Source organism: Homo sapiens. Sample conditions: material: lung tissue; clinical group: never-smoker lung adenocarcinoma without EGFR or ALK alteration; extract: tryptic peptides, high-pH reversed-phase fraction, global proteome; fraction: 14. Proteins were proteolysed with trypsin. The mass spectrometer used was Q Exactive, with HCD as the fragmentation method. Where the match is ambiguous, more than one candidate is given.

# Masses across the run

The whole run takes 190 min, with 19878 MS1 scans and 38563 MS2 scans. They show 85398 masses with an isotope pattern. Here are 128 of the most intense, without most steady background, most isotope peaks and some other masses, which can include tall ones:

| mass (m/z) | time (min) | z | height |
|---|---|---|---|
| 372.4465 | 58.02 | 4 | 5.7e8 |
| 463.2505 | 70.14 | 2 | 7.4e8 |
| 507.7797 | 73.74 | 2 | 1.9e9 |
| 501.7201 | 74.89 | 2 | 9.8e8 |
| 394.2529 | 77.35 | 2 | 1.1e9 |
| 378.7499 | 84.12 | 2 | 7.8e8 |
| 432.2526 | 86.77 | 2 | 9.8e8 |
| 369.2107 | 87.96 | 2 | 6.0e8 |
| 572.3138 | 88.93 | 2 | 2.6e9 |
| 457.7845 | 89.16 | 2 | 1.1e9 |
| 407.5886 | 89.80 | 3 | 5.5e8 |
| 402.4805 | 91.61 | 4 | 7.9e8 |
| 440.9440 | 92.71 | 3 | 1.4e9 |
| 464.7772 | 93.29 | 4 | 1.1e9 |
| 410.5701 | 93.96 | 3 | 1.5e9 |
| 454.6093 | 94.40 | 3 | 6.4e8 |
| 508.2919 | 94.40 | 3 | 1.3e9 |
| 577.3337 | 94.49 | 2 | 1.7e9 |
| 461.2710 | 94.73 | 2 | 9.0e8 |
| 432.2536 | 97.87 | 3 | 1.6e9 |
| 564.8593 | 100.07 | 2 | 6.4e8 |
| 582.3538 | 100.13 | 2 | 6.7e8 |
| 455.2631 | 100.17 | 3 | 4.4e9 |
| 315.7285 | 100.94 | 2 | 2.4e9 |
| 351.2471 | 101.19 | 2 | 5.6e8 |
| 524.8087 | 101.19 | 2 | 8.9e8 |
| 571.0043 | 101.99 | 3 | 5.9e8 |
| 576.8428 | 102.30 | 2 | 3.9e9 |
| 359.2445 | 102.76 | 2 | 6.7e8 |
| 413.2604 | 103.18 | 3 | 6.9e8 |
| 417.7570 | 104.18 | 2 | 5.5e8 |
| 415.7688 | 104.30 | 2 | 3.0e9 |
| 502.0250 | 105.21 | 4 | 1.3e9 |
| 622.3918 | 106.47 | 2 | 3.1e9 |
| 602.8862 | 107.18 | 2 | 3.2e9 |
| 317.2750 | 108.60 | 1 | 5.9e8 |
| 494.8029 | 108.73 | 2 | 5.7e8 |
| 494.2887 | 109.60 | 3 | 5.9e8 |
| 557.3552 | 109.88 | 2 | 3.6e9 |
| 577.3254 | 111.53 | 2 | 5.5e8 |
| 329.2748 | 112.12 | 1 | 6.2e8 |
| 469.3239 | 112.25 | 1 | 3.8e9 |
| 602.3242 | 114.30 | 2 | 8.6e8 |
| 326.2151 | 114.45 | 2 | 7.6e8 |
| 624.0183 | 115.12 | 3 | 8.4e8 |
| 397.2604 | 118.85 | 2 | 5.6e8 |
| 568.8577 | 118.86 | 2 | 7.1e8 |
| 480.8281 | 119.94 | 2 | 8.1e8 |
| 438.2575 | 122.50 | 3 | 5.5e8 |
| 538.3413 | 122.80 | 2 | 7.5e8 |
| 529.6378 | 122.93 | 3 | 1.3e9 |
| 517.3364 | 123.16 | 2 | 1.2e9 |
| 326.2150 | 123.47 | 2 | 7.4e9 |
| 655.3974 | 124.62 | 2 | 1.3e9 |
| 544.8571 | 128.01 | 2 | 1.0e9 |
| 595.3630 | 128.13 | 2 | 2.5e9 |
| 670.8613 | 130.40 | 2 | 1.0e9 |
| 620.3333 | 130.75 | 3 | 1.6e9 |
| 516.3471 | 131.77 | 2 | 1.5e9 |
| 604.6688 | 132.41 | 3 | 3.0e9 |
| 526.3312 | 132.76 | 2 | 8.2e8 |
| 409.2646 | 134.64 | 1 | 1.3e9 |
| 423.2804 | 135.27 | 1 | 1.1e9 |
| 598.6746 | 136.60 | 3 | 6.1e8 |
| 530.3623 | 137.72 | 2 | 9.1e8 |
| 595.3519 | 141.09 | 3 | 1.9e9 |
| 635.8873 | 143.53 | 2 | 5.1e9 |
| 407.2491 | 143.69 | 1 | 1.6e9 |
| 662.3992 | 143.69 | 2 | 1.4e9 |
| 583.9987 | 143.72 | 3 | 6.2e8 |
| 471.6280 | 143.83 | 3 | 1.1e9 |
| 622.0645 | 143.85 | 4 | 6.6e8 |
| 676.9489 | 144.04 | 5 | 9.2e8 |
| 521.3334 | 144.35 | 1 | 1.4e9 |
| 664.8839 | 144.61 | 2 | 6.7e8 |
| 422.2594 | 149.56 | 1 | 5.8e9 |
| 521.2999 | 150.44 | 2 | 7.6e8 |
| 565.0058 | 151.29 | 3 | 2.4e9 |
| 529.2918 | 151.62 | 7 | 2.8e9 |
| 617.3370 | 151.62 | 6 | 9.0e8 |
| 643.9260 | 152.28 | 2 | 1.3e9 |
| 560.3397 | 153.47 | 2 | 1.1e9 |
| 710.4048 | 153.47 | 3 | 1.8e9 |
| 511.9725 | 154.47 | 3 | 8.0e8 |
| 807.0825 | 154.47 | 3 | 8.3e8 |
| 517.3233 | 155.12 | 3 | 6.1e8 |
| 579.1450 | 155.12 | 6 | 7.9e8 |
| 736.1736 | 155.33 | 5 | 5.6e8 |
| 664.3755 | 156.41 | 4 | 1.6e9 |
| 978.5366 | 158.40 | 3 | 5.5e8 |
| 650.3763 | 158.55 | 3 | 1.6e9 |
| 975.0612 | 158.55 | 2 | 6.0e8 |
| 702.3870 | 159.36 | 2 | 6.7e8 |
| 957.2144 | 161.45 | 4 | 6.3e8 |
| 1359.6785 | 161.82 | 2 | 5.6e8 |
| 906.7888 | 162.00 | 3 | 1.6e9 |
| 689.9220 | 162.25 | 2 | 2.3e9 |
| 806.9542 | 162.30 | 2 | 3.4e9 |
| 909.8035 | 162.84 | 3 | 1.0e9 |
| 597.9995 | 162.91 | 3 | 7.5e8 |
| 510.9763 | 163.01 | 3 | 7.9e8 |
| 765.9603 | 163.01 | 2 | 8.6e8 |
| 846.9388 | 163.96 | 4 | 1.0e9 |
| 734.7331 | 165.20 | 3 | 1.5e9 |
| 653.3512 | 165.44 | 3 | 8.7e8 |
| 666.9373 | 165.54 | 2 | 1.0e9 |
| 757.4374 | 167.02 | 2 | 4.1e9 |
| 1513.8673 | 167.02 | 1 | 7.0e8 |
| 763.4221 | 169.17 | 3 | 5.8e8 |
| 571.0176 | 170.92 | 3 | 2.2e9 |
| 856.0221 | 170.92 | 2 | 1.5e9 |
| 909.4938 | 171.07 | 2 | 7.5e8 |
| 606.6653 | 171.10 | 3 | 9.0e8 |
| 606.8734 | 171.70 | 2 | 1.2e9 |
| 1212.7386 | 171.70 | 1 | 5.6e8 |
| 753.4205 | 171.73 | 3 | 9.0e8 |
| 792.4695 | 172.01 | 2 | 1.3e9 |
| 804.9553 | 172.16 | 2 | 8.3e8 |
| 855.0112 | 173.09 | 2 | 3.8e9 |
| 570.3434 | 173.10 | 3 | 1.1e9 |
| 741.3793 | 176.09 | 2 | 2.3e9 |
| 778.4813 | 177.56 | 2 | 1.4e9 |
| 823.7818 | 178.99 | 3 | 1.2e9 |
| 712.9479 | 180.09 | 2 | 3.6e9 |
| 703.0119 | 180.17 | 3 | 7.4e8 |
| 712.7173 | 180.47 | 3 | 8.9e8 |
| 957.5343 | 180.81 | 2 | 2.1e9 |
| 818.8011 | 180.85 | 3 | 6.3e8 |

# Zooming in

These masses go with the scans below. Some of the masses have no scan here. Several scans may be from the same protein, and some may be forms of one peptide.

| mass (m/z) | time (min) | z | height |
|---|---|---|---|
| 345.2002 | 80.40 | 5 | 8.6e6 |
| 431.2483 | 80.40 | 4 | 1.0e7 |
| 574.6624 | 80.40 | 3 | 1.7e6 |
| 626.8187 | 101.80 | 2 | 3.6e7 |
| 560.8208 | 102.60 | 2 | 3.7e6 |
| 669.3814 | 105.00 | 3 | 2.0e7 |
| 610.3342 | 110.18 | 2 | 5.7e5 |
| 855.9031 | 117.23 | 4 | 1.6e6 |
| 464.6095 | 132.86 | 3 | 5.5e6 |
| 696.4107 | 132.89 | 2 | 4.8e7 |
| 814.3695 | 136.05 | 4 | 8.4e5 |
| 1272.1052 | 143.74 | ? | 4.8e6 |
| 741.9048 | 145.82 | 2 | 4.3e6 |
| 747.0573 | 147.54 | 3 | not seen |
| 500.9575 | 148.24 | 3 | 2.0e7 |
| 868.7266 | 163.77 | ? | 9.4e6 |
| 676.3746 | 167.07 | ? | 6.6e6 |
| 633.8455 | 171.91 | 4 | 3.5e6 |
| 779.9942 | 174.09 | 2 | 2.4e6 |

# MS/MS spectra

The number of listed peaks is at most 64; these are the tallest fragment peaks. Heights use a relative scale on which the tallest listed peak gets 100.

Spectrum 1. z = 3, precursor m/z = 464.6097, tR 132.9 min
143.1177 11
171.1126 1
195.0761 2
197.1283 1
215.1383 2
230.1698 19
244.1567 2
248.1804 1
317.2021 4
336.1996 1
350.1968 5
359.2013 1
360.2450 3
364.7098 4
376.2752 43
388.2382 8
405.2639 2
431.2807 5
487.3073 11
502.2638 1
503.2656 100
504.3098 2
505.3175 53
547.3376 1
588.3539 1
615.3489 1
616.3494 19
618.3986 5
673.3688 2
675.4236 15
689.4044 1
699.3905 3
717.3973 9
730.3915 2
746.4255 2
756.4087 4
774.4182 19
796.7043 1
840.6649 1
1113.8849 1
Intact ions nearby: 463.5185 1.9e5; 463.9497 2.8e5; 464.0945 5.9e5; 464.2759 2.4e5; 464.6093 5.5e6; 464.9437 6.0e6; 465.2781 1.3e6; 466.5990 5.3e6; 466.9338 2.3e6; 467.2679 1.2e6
Top hit: (+229.16)-SADLTGLEK(+229.16) [99%]
From: Laminin subunit beta-3 (LAMB3, Q13751)
Assignments: {"int GL-CO": 143.1177, "int GL": 171.1126, "int LT-H2O": 197.1283, "int LT": 215.1383, "whole tag": 230.1698, "y2-H2O^2": 244.1567, "b1": 317.2021, "a2": 360.2450, "y1": 376.2752, "b2": 388.2382, "y2-H2O": 487.3073, "b3": 503.2656, "y2": 505.3175, "a4": 588.3539, "b4": 616.3494, "y3": 618.3986, "y4": 675.4236, "a5": 689.4044, "b5-H2O": 699.3905, "b5": 717.3973, "a6": 746.4255, "b6-H2O": 756.4087, "b6": 774.4182}

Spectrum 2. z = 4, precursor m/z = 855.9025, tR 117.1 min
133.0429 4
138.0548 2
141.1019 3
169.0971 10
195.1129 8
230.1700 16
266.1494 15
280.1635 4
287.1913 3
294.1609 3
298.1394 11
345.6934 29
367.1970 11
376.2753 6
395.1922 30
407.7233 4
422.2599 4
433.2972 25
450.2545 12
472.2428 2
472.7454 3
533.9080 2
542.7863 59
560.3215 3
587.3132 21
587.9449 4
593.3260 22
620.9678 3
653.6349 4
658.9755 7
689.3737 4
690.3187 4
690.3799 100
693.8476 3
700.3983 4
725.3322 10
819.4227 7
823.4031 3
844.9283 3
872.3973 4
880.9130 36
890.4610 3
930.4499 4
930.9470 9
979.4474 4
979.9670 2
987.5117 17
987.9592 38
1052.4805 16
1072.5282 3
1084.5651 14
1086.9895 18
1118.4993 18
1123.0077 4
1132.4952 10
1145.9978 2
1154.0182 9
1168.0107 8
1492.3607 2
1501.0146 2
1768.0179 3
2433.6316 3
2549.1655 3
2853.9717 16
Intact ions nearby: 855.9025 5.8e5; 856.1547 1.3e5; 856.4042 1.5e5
Top hit: (+229.16)-GYHLNEEGTRC(+57.02)VDVDEC(+57.02)APPAEPC(+57.02)GK(+229.16) at M+2 [99%]
From: Fibulin-1 (FBLN1, P23142)
Assignments: {"imm(C(cam))": 133.0429, "int AP-CO": 141.1019, "int AP": 169.0971, "int PP": 195.1129, "whole tag": 230.1700, "int APP": 266.1494, "b1": 287.1913, "b3^2": 294.1609, "int PAE": 298.1394, "y4^2": 345.6934, "y1": 376.2753, "int PPAE": 395.1922, "b5^2": 407.7233, "a2": 422.2599, "y2": 433.2972, "b2": 450.2545, "b6^2": 472.2428, "b6^2 13C": 472.7454, "y8^2": 542.7863, "b3": 587.3132, "y3": 593.3260, "b15^3": 658.9755, "y4": 690.3799, "b10^2": 693.8476, "b4": 700.3983, "y5": 819.4227, "b12^2": 823.4031, "b13-NH3^2": 872.3973, "b13^2": 880.9130, "y6": 890.4610, "b14^2": 930.4499, "b14^2 13C": 930.9470, "b15-NH3^2": 979.4474, "y7": 987.5117, "b15^2": 987.9592, "b16^2": 1052.4805, "b7": 1072.5282, "y8": 1084.5651, "b17^2": 1132.4952, "b18^2": 1168.0107}

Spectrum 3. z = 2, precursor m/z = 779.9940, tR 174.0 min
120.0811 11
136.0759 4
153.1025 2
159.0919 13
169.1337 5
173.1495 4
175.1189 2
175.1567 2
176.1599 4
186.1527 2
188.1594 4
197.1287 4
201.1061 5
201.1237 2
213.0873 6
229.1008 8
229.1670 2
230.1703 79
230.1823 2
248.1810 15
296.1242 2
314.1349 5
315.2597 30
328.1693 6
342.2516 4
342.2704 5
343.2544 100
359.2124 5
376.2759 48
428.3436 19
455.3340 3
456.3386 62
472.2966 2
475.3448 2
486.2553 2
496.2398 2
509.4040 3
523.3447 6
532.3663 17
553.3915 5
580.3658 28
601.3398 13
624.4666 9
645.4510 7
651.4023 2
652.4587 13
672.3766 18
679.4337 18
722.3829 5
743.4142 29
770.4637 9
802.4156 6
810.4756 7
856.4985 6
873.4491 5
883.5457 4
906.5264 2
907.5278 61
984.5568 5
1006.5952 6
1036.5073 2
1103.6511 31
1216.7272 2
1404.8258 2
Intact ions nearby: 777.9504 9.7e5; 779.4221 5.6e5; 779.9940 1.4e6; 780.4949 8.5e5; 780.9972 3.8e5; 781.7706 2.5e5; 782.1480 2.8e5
Top hit: (+229.16)-LIPVPMVGFK(+229.16) [99%]
From: Nucleoporin p54 (NUP54, Q7Z3B4)
Assignments: {"imm(F)": 120.0811, "int PV-CO": 169.1337, "int PV": 197.1287, "int PM-CO": 201.1061, "int PM": 229.1008, "whole tag": 230.1703, "a1": 315.2597, "int VPM": 328.1693, "b1": 343.2544, "y1": 376.2759, "a2": 428.3436, "b2": 456.3386, "y2": 523.3447, "b3": 553.3915, "y3": 580.3658, "a4": 624.4666, "b4": 652.4587, "y4": 679.4337, "y5": 810.4756, "y6": 907.5278, "y7": 1006.5952, "y8": 1103.6511, "y9": 1216.7272}

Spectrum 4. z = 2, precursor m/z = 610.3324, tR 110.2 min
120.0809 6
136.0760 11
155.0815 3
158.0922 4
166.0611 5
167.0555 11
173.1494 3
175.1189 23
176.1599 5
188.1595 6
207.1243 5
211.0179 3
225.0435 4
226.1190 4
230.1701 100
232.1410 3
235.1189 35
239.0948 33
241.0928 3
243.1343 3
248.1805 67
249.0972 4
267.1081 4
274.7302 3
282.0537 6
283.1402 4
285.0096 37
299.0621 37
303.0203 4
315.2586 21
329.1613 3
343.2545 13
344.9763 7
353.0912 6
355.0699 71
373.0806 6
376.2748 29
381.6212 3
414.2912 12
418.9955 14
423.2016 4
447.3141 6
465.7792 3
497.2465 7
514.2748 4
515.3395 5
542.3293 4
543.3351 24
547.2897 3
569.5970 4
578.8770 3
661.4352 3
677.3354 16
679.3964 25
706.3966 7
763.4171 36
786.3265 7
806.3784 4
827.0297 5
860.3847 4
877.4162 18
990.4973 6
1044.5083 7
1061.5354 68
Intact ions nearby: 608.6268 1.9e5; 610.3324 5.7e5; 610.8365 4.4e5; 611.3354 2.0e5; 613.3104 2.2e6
Top hit: (+229.16)-LAEYGPQGR [99%]
From: Calcium-activated chloride channel regulator 1 (CLCA1, A8K7I4)
Assignments: {"imm(Y)": 136.0760, "y1-NH3": 158.0922, "y1": 175.1189, "whole tag": 230.1701, "y2": 232.1410, "int GPQ": 283.1402, "a1": 315.2586, "b1": 343.2545, "b2": 414.2912, "y5-NH3": 497.2465, "y5": 514.2748, "a3": 515.3395, "b3": 543.3351, "y6": 677.3354, "b4": 706.3966, "b5": 763.4171, "y7": 806.3784, "y8-NH3": 860.3847, "y8": 877.4162}

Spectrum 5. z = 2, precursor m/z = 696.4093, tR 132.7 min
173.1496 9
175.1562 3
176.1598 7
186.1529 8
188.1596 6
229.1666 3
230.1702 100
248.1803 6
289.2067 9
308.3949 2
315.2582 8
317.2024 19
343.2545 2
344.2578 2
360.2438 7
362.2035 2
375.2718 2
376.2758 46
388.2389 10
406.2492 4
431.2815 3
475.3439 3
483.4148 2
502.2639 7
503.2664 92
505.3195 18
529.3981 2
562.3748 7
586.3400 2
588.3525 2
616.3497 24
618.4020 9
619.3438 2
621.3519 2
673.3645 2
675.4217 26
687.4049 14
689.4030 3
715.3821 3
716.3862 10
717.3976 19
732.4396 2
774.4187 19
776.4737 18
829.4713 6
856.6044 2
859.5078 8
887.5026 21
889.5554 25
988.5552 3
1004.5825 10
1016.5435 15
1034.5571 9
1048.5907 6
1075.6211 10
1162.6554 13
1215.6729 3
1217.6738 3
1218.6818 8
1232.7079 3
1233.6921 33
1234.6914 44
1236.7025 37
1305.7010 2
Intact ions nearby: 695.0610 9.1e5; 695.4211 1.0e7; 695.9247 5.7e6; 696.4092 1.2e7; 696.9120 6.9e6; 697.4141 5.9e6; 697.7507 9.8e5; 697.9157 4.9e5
The same neutral mass as scan 1, at another charge and at about the same time. The peaks in common include that scan's b3, b4, b5, b6, y1, y2, y3 and y4.
Top hit: (+229.16)-SADLTGLEK(+229.16) [99%]
From: Laminin subunit beta-3 (LAMB3, Q13751)
Assignments: {"whole tag": 230.1702, "a1": 289.2067, "b1": 317.2024, "a2": 360.2438, "y1": 376.2758, "b2": 388.2389, "b3": 503.2664, "y2": 505.3195, "a4": 588.3525, "b4": 616.3497, "y3": 618.4020, "y4": 675.4217, "parent-H2O^2": 687.4049, "a5": 689.4030, "b5": 717.3976, "b6": 774.4187, "y5": 776.4737, "a7": 859.5078, "b7": 887.5026, "y6": 889.5554, "a8": 988.5552, "y7": 1004.5825, "b8": 1016.5435, "y8": 1075.6211}

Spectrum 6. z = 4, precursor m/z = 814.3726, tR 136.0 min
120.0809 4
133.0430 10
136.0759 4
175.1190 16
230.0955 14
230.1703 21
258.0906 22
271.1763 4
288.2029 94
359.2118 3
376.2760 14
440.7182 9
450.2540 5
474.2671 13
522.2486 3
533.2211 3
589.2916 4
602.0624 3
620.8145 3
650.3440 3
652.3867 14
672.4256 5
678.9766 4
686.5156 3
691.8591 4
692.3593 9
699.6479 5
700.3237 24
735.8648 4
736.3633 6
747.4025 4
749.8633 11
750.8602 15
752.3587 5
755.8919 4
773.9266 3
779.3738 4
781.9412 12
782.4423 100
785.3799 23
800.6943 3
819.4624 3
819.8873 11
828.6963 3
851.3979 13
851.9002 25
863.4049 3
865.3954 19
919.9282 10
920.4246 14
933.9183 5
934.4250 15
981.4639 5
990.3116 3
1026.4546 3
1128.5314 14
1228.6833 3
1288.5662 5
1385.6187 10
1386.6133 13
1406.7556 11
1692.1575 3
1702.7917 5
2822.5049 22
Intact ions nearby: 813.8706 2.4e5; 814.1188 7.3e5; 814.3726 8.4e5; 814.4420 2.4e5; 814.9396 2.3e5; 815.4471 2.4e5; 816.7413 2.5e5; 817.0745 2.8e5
Top hit: (+229.16)-GYC(+57.02)NRYPVC(+57.02)VAC(+57.02)HPC(+57.02)FQTYDADLR at M+3 [99%]
From: Laminin subunit beta-3 (LAMB3, Q13751)
Assignments: {"imm(F)": 120.0809, "imm(C(cam))": 133.0430, "imm(Y)": 136.0759, "y1": 175.1190, "whole tag": 230.1703, "y2-NH3": 271.1763, "y2": 288.2029, "b5^2": 440.7182, "b2": 450.2540, "y4": 474.2671, "b6^2": 522.2486, "int PC(+57.02)FQ": 533.2211, "y5": 589.2916, "b9^2": 700.3237, "b10^2": 749.8633, "y6": 752.3587, "b11^2": 785.3799, "b5-NH3": 863.4049, "b12^2": 865.3954, "b13^2": 933.9183, "b13^2 13C": 934.4250, "y8": 981.4639, "b23^3": 1026.4546, "y9": 1128.5314, "y10": 1288.5662, "y11": 1385.6187, "y11 13C": 1386.6133}

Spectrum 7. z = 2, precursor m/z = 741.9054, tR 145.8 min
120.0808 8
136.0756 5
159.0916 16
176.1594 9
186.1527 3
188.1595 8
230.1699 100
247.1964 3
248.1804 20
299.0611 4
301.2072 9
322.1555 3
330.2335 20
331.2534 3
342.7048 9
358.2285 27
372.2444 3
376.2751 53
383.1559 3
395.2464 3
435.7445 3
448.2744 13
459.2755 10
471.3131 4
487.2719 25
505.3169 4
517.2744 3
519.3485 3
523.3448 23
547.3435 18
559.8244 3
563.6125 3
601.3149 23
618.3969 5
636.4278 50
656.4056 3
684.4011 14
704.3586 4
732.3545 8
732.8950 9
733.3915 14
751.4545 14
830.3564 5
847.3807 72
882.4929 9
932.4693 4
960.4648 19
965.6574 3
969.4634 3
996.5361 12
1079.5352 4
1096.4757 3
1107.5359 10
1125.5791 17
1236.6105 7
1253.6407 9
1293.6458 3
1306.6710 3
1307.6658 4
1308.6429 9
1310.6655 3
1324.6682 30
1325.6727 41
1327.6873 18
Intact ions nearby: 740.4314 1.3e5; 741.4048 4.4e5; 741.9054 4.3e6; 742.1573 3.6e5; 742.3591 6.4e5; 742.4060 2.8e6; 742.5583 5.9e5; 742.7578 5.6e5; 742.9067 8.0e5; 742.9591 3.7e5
Top hit: (+229.16)-QENMDLFK(+229.16) [99%]
From: Catenin alpha-1 (CTNNA1, P35221)
Assignments: {"imm(F)": 120.0808, "whole tag": 230.1699, "a1": 330.2335, "b1": 358.2285, "y1": 376.2751, "a2": 459.2755, "b2": 487.2719, "y2": 523.3448, "b3": 601.3149, "y3": 636.4278, "a4": 704.3586, "b4": 732.3545, "parent-H2O^2": 732.8950, "parent-NH3^2": 733.3915, "y4": 751.4545, "b5-NH3": 830.3564, "b5": 847.3807, "y5": 882.4929, "a6": 932.4693, "b6": 960.4648, "y6": 996.5361, "a7": 1079.5352, "b7": 1107.5359, "y7": 1125.5791}

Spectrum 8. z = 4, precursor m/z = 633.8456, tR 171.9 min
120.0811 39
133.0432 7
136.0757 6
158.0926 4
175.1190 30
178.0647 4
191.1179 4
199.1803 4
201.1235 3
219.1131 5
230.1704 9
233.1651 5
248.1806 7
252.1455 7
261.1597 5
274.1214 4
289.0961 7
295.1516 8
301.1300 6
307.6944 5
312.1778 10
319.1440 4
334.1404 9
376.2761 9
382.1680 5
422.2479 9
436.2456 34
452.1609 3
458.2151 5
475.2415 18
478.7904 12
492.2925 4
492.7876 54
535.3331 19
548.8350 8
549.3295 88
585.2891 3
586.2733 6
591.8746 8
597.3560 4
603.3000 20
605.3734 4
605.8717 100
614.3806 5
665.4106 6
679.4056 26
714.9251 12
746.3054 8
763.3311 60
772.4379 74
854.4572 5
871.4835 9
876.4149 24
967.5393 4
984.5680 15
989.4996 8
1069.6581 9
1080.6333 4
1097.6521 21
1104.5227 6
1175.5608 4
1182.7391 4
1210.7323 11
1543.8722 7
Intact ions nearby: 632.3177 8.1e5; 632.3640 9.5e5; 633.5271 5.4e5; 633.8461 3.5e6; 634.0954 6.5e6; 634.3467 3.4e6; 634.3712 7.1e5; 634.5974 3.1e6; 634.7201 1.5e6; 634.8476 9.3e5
Top hit: (+229.16)-LRDQELILFADLLC(+57.02)QYHR [99%]
From: Mediator of DNA damage checkpoint protein 1 (MDC1, Q14676)
Assignments: {"imm(F)": 120.0811, "imm(C(cam))": 133.0432, "imm(Y)": 136.0757, "y1-NH3": 158.0926, "y1": 175.1190, "int FA-CO": 191.1179, "int FA": 219.1131, "whole tag": 230.1704, "int LF-CO": 233.1651, "int LF": 261.1597, "int LC(+57.02)": 274.1214, "int C(+57.02)Q": 289.0961, "y2-NH3": 295.1516, "int YH": 301.1300, "b3^2": 307.6944, "y2": 312.1778, "int FAD": 334.1404, "y5^2": 382.1680, "b5^2": 436.2456, "int C(+57.02)QY": 452.1609, "y3-NH3": 458.2151, "y3": 475.2415, "b6^2": 492.7876, "b7^2": 549.3295, "y4-H2O": 585.2891, "y4-NH3": 586.2733, "b3-NH3": 597.3560, "y4": 603.3000, "b8^2": 605.8717, "b3": 614.3806, "b9^2": 679.4056, "b10^2": 714.9251, "y5-NH3": 746.3054, "y5": 763.3311, "b11^2": 772.4379, "b5-NH3": 854.4572, "b5": 871.4835, "y6": 876.4149, "b6-NH3": 967.5393, "b6": 984.5680, "y7": 989.4996, "a7": 1069.6581, "b7-NH3": 1080.6333, "b7": 1097.6521, "y8": 1104.5227, "y9": 1175.5608, "a8": 1182.7391, "b8": 1210.7323, "b11": 1543.8722}

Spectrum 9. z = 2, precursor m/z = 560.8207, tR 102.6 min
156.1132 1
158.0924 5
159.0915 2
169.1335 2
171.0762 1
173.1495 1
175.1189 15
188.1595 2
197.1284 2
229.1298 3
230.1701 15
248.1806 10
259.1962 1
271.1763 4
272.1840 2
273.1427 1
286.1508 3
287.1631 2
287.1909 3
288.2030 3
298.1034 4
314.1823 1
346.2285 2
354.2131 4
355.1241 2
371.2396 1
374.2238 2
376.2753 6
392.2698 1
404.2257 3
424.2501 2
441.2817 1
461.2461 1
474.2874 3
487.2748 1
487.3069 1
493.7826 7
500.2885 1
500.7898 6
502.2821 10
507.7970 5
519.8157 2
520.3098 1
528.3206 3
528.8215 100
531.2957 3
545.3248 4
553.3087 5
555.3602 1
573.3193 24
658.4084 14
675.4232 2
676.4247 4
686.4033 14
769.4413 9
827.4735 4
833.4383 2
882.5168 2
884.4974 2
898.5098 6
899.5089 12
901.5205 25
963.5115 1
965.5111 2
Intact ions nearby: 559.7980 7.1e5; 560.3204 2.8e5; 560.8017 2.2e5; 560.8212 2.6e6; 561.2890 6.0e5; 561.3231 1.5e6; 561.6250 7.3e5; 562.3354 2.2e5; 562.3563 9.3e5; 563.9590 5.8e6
Top hit: (+229.16)-GSQAIM(+15.99)LR [99%]
From: Laminin subunit beta-3 (LAMB3, Q13751)
Assignments: {"y1-NH3": 158.0924, "y1": 175.1189, "whole tag": 230.1701, "a1": 259.1962, "y2-NH3": 271.1763, "b1": 287.1909, "y2": 288.2030, "a2": 346.2285, "y3-CH4SO": 371.2396, "b2": 374.2238, "a3": 474.2874, "b3": 502.2821, "parent-CH4SO^2": 528.8215, "y4-NH3": 531.2957, "a4": 545.3248, "y5-CH4SO": 555.3602, "b4": 573.3193, "a5": 658.4084, "b5": 686.4033, "b6-CH4SO": 769.4413, "b6": 833.4383}

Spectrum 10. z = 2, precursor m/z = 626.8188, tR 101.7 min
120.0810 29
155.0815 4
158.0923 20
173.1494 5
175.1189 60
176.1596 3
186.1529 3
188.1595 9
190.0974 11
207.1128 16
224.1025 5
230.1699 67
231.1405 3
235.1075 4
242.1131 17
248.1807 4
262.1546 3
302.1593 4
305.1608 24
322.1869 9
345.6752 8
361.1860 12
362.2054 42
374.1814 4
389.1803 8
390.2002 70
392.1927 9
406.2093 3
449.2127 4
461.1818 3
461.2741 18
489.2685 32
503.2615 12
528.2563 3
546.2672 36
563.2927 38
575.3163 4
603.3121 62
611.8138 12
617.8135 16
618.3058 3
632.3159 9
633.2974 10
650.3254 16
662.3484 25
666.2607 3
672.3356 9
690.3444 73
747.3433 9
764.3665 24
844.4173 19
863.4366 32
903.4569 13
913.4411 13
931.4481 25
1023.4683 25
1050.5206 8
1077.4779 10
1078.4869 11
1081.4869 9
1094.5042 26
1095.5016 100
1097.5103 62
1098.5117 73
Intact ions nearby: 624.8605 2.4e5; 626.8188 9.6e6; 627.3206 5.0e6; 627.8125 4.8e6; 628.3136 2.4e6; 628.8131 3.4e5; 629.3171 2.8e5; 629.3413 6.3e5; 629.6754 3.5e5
Top hit: (+229.16)-C(+57.02)VNSPGSFR [99%]
From: Fibulin-1 (FBLN1, P23142)
Assignments: {"imm(F)": 120.0810, "int PG": 155.0815, "y1-NH3": 158.0923, "y1": 175.1189, "int SF-CO": 207.1128, "int SPG-H2O": 224.1025, "whole tag": 230.1699, "int SF": 235.1075, "int SPG": 242.1131, "y2-NH3": 305.1608, "y2": 322.1869, "a1": 362.2054, "int PGSF": 389.1803, "b1": 390.2002, "y3-NH3": 392.1927, "y4-NH3": 449.2127, "a2": 461.2741, "b2": 489.2685, "y5-NH3": 546.2672, "y5": 563.2927, "a3": 575.3163, "b3": 603.3121, "parent-H2O^2": 617.8135, "parent-NH3^2": 618.3058, "y6-H2O": 632.3159, "y6-NH3": 633.2974, "y6": 650.3254, "a4": 662.3484, "b4-H2O": 672.3356, "b4": 690.3444, "y7-NH3": 747.3433, "y7": 764.3665, "b6": 844.4173, "y8": 863.4366, "a7": 903.4569, "b7-H2O": 913.4411, "b7": 931.4481}

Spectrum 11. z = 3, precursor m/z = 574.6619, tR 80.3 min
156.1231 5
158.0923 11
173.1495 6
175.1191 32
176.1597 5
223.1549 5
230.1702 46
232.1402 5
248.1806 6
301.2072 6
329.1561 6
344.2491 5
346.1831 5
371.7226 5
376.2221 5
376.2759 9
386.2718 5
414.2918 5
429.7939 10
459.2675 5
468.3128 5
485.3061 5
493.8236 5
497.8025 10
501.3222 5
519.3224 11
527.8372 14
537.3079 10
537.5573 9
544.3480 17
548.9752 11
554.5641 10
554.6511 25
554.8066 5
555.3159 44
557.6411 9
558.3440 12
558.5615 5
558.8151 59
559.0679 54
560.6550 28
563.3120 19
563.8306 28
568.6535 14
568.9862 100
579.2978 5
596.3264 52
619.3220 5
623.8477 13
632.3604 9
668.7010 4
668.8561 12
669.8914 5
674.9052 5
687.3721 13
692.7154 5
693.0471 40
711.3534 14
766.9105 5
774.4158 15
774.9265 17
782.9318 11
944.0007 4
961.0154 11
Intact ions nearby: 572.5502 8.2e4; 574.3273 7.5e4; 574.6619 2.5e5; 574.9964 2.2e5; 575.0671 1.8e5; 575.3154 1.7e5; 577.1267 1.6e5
Top hit: (+229.16)-RVEQIRDHINGR [99%]
From: Laminin subunit beta-3 (LAMB3, Q13751)
Assignments: {"y1-NH3": 158.0923, "y1": 175.1191, "whole tag": 230.1702, "y2": 232.1402, "y3-NH3": 329.1561, "y3": 346.1831, "b4^2": 371.7226, "b1": 386.2718, "y4": 459.2675, "b2-NH3": 468.3128, "b6-NH3^2": 497.8025, "y9^2": 554.8066, "b7-NH3^2": 555.3159, "b7^2": 563.8306, "parent-H2O^3": 568.6535, "parent-NH3^3": 568.9862, "y5-NH3": 579.2978, "y5": 596.3264, "y10^2": 619.3220, "b8-NH3^2": 623.8477, "b8^2": 632.3604, "y11^2": 668.8561, "y6": 711.3534}

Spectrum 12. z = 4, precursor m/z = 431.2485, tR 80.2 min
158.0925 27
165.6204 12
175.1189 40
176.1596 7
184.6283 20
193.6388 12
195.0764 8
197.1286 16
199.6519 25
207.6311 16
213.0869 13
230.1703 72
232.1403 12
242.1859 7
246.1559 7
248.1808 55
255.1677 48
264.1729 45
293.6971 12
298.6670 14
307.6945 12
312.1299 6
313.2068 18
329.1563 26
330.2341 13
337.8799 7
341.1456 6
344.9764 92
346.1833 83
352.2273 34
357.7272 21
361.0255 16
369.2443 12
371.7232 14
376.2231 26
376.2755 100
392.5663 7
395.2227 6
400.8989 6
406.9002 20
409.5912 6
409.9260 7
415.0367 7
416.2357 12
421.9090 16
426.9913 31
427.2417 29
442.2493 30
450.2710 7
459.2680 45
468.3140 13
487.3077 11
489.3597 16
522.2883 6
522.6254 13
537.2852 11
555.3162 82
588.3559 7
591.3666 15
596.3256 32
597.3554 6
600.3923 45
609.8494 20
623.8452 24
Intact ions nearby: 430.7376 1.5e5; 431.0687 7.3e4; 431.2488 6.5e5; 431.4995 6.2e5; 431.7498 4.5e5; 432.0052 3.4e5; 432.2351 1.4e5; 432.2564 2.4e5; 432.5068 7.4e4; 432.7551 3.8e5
Same neutral mass as scan 11, at another charge and at about the same time. Shared peaks include scan 11's b4^2, y1, y2, y3, y4 and y5.
Top hit: (+229.16)-RVEQIRDHINGR [99%]
From: Laminin subunit beta-3 (LAMB3, Q13751)
Assignments: {"y1-NH3": 158.0925, "y1": 175.1189, "b1^2": 193.6388, "whole tag": 230.1703, "y2": 232.1403, "y5^2": 298.6670, "b3^2": 307.6945, "y3-NH3": 329.1563, "b6^3": 337.8799, "y3": 346.1833, "b4^2": 371.7232, "b7^3": 376.2231, "b8^3": 421.9090, "parent-NH3^4": 426.9913, "parent-NH3^4 13C": 427.2417, "y4": 459.2680, "b2-NH3": 468.3140, "b7-NH3^2": 555.3162, "y5": 596.3256, "b3-NH3": 597.3554, "b8-NH3^2": 623.8452}

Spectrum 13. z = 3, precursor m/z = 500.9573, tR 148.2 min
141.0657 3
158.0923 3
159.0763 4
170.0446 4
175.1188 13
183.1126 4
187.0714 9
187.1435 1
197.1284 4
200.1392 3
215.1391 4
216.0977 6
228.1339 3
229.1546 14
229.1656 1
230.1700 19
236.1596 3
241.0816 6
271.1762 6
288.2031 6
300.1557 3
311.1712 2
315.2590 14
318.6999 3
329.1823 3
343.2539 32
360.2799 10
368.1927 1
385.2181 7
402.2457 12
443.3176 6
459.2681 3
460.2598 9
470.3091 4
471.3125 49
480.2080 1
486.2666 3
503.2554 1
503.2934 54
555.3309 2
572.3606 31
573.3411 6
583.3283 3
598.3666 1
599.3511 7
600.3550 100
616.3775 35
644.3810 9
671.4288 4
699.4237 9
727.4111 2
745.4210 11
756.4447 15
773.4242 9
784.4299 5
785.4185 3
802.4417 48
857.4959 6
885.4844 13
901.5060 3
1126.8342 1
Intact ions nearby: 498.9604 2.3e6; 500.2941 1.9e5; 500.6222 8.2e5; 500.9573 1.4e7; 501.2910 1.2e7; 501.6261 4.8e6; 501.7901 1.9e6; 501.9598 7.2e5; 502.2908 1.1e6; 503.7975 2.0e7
Top hit: (+229.16)-IQEVGEITNLR [99%]
From: Laminin subunit beta-3 (LAMB3, Q13751)
Assignments: {"y1-NH3": 158.0923, "int GE-CO": 159.0763, "y1": 175.1188, "int GE": 187.0714, "int IT-CO": 187.1435, "int IT-H2O": 197.1284, "int NL-CO": 200.1392, "int IT": 215.1391, "int TN": 216.0977, "int NL": 228.1339, "whole tag": 230.1700, "y2-NH3": 271.1762, "y2": 288.2031, "int GEI": 300.1557, "int ITN-H2O": 311.1712, "a1": 315.2590, "int ITN": 329.1823, "b1": 343.2539, "y3-NH3": 385.2181, "y3": 402.2457, "a2": 443.3176, "b2": 471.3125, "y4-NH3": 486.2666, "y4": 503.2934, "a3": 572.3606, "b3-NH3": 583.3283, "y5-H2O": 598.3666, "y5-NH3": 599.3511, "b3": 600.3550, "y5": 616.3775, "a4": 671.4288, "b4": 699.4237, "y6-H2O": 727.4111, "y6": 745.4210, "b5": 756.4447, "y7-H2O": 784.4299, "y7-NH3": 785.4185, "y7": 802.4417, "a6": 857.4959, "b6": 885.4844, "y8": 901.5060}

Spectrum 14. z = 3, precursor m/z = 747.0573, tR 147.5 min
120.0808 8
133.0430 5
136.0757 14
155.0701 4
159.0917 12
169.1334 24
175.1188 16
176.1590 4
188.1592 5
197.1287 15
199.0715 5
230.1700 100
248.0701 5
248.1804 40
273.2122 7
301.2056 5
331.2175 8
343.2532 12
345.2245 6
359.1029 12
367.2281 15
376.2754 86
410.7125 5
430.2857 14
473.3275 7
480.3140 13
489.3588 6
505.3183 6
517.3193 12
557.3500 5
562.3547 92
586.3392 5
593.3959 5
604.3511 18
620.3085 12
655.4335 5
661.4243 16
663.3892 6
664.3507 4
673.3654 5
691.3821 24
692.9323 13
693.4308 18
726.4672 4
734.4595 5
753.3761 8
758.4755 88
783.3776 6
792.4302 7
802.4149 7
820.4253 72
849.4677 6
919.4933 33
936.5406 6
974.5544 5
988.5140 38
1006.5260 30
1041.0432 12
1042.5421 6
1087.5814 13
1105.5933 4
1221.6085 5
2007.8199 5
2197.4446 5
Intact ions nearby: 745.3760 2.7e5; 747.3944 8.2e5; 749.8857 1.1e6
Top hit: (+229.16)-TVSSSEVSVC(+57.02)SEPVWK(+229.16) [99%]
From: Phosphatidylinositol 4,5-bisphosphate 3-kinase catalytic subunit delta isoform (PIK3CD, O00329)
Assignments: {"imm(C(cam))": 133.0430, "imm(W)": 159.0917, "int PV-CO": 169.1334, "int PV": 197.1287, "whole tag": 230.1700, "int C(+57.02)S": 248.0701, "b1": 331.2175, "y1": 376.2754, "b2": 430.2857, "b3": 517.3193, "y2": 562.3547, "b4-H2O": 586.3392, "b4": 604.3511, "y3": 661.4243, "a5": 663.3892, "b5-H2O": 673.3654, "b5": 691.3821, "y4": 758.4755, "a6": 792.4302, "b6-H2O": 802.4149, "b6": 820.4253, "b7": 919.4933, "y6": 974.5544, "b8-H2O": 988.5140, "b8": 1006.5260, "b9-H2O": 1087.5814, "b9": 1105.5933}

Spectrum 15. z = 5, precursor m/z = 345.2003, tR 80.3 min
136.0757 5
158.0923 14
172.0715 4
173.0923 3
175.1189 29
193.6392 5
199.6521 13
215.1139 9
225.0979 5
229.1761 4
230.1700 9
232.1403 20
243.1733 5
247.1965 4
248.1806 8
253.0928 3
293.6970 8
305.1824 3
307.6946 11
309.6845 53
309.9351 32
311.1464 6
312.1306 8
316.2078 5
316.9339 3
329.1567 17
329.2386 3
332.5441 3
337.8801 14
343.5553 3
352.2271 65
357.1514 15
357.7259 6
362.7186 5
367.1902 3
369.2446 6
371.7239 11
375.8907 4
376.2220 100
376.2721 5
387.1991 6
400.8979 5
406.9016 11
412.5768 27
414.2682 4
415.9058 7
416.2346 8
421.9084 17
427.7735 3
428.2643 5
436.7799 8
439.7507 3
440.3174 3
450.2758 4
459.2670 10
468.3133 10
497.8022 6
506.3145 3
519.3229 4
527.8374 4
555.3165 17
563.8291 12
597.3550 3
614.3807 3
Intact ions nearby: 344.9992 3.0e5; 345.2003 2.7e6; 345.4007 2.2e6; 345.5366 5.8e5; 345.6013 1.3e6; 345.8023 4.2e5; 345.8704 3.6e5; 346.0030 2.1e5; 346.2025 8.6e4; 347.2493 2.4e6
The same neutral mass as scan 12, at another charge and at about the same time. Shared peaks include that scan's b3^2, b4^2, b6^3, b7^3, b8^3, y1, y2 and y4.
Top hit: (+229.16)-RVEQIRDHINGR [99%]
From: Laminin subunit beta-3 (LAMB3, Q13751)
Assignments: {"y1-NH3": 158.0923, "int NG": 172.0715, "y1": 175.1189, "b1^2": 193.6392, "y2-NH3": 215.1139, "int DH-CO": 225.0979, "whole tag": 230.1700, "y2": 232.1403, "b2^2": 243.1733, "int DH": 253.0928, "b3^2": 307.6946, "y3-NH3": 329.1567, "b6^3": 337.8801, "b4-H2O^2": 362.7186, "b4^2": 371.7239, "b7^3": 376.2220, "b8^3": 421.9084, "b5^2": 428.2643, "y4": 459.2670, "b2-NH3": 468.3133, "b6-NH3^2": 497.8022, "b6^2": 506.3145, "b7-NH3^2": 555.3165, "b7^2": 563.8291, "b3-NH3": 597.3550, "b3": 614.3807}

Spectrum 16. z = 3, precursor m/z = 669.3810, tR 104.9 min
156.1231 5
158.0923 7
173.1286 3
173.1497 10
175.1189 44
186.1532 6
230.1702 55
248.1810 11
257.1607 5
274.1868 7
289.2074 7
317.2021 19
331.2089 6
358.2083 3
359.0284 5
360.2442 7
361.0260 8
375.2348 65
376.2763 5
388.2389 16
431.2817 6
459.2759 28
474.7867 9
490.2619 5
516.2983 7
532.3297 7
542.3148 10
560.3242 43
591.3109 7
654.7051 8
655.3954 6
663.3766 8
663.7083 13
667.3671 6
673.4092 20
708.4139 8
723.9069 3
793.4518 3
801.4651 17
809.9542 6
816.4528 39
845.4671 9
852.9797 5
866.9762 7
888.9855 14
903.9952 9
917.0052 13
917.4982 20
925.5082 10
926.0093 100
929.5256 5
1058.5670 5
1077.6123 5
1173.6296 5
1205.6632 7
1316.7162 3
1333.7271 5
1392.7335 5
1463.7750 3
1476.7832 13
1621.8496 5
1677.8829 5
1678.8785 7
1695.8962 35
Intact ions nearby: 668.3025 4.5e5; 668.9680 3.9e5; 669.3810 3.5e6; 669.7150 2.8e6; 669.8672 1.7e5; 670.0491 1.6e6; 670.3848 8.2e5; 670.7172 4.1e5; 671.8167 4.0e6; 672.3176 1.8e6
Top hit: (+229.16)-SAATLQQEK(+229.16)TDTVR [99%]
From: Fibulin-1 (FBLN1, P23142)
Assignments: {"y1-NH3": 158.0923, "y1": 175.1189, "whole tag": 230.1702, "y2-NH3": 257.1607, "y2": 274.1868, "a1": 289.2074, "b1": 317.2021, "y3-NH3": 358.2083, "a2": 360.2442, "y3": 375.2348, "b2": 388.2389, "a3": 431.2817, "b3": 459.2759, "y6^2": 474.7867, "y4": 490.2619, "a4": 532.3297, "b4-H2O": 542.3148, "b4": 560.3242, "y5": 591.3109, "b5-H2O": 655.3954, "parent-H2O^3": 663.3766, "parent-NH3^3": 663.7083, "y9^2": 667.3671, "b5": 673.4092, "b9^2": 708.4139, "y10^2": 723.9069, "b6": 801.4651, "y12^2": 809.9542, "b11^2": 816.4528, "y13^2": 845.4671, "b12^2": 866.9762, "b7": 929.5256, "b8": 1058.5670, "y7": 1077.6123, "y8": 1205.6632, "y9": 1333.7271}

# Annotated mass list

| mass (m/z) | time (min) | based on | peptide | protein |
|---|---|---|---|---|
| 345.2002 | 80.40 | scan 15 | (+229.16)-RVEQIRDHINGR | LAMB3 |
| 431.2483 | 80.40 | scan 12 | (+229.16)-RVEQIRDHINGR | LAMB3 |
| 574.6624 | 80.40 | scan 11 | (+229.16)-RVEQIRDHINGR | LAMB3 |
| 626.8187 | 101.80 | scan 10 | (+229.16)-C(+57.02)VNSPGSFR | FBLN1 |
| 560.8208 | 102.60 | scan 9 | (+229.16)-GSQAIM(+15.99)LR | LAMB3 |
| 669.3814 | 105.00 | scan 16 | (+229.16)-SAATLQQEK(+229.16)TDTVR | FBLN1 |
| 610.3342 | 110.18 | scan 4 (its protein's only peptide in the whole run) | (+229.16)-LAEYGPQGR | CLCA1 (rests on one peptide) |
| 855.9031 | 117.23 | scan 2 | (+229.16)-GYHLNEEGTRC(+57.02)VDVDEC(+57.02)APPAEPC(+57.02)GK(+229.16) at M+2 | FBLN1 |
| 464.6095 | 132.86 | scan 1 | (+229.16)-SADLTGLEK(+229.16) | LAMB3 |
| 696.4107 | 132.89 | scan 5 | (+229.16)-SADLTGLEK(+229.16) | LAMB3 |
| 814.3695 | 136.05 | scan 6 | (+229.16)-GYC(+57.02)NRYPVC(+57.02)VAC(+57.02)HPC(+57.02)FQTYDADLR at M+3 | LAMB3 |
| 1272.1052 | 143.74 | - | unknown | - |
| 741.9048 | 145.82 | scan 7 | (+229.16)-QENMDLFK(+229.16) | CTNNA1 |
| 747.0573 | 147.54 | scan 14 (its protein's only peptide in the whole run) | (+229.16)-TVSSSEVSVC(+57.02)SEPVWK(+229.16) | PIK3CD (rests on one peptide) |
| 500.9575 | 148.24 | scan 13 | (+229.16)-IQEVGEITNLR | LAMB3 |
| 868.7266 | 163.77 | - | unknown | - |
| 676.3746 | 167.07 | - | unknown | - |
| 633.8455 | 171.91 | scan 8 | (+229.16)-LRDQELILFADLLC(+57.02)QYHR | MDC1 |
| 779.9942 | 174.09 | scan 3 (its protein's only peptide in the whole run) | (+229.16)-LIPVPMVGFK(+229.16) | NUP54 (rests on one peptide) |

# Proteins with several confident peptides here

- Scans 1, 5, 6, 9, 11, 12, 13 and 15: 5 peptides of Laminin subunit beta-3 (LAMB3, Q13751). These scans cover residues 208-218, 570-593 and 1136-1164 of its 1172 residues.
- Scans 2, 10 and 16: 3 peptides of Fibulin-1 (FBLN1, P23142). These scans cover residues 344-369, 373-381 and 563-576 of its 703 residues.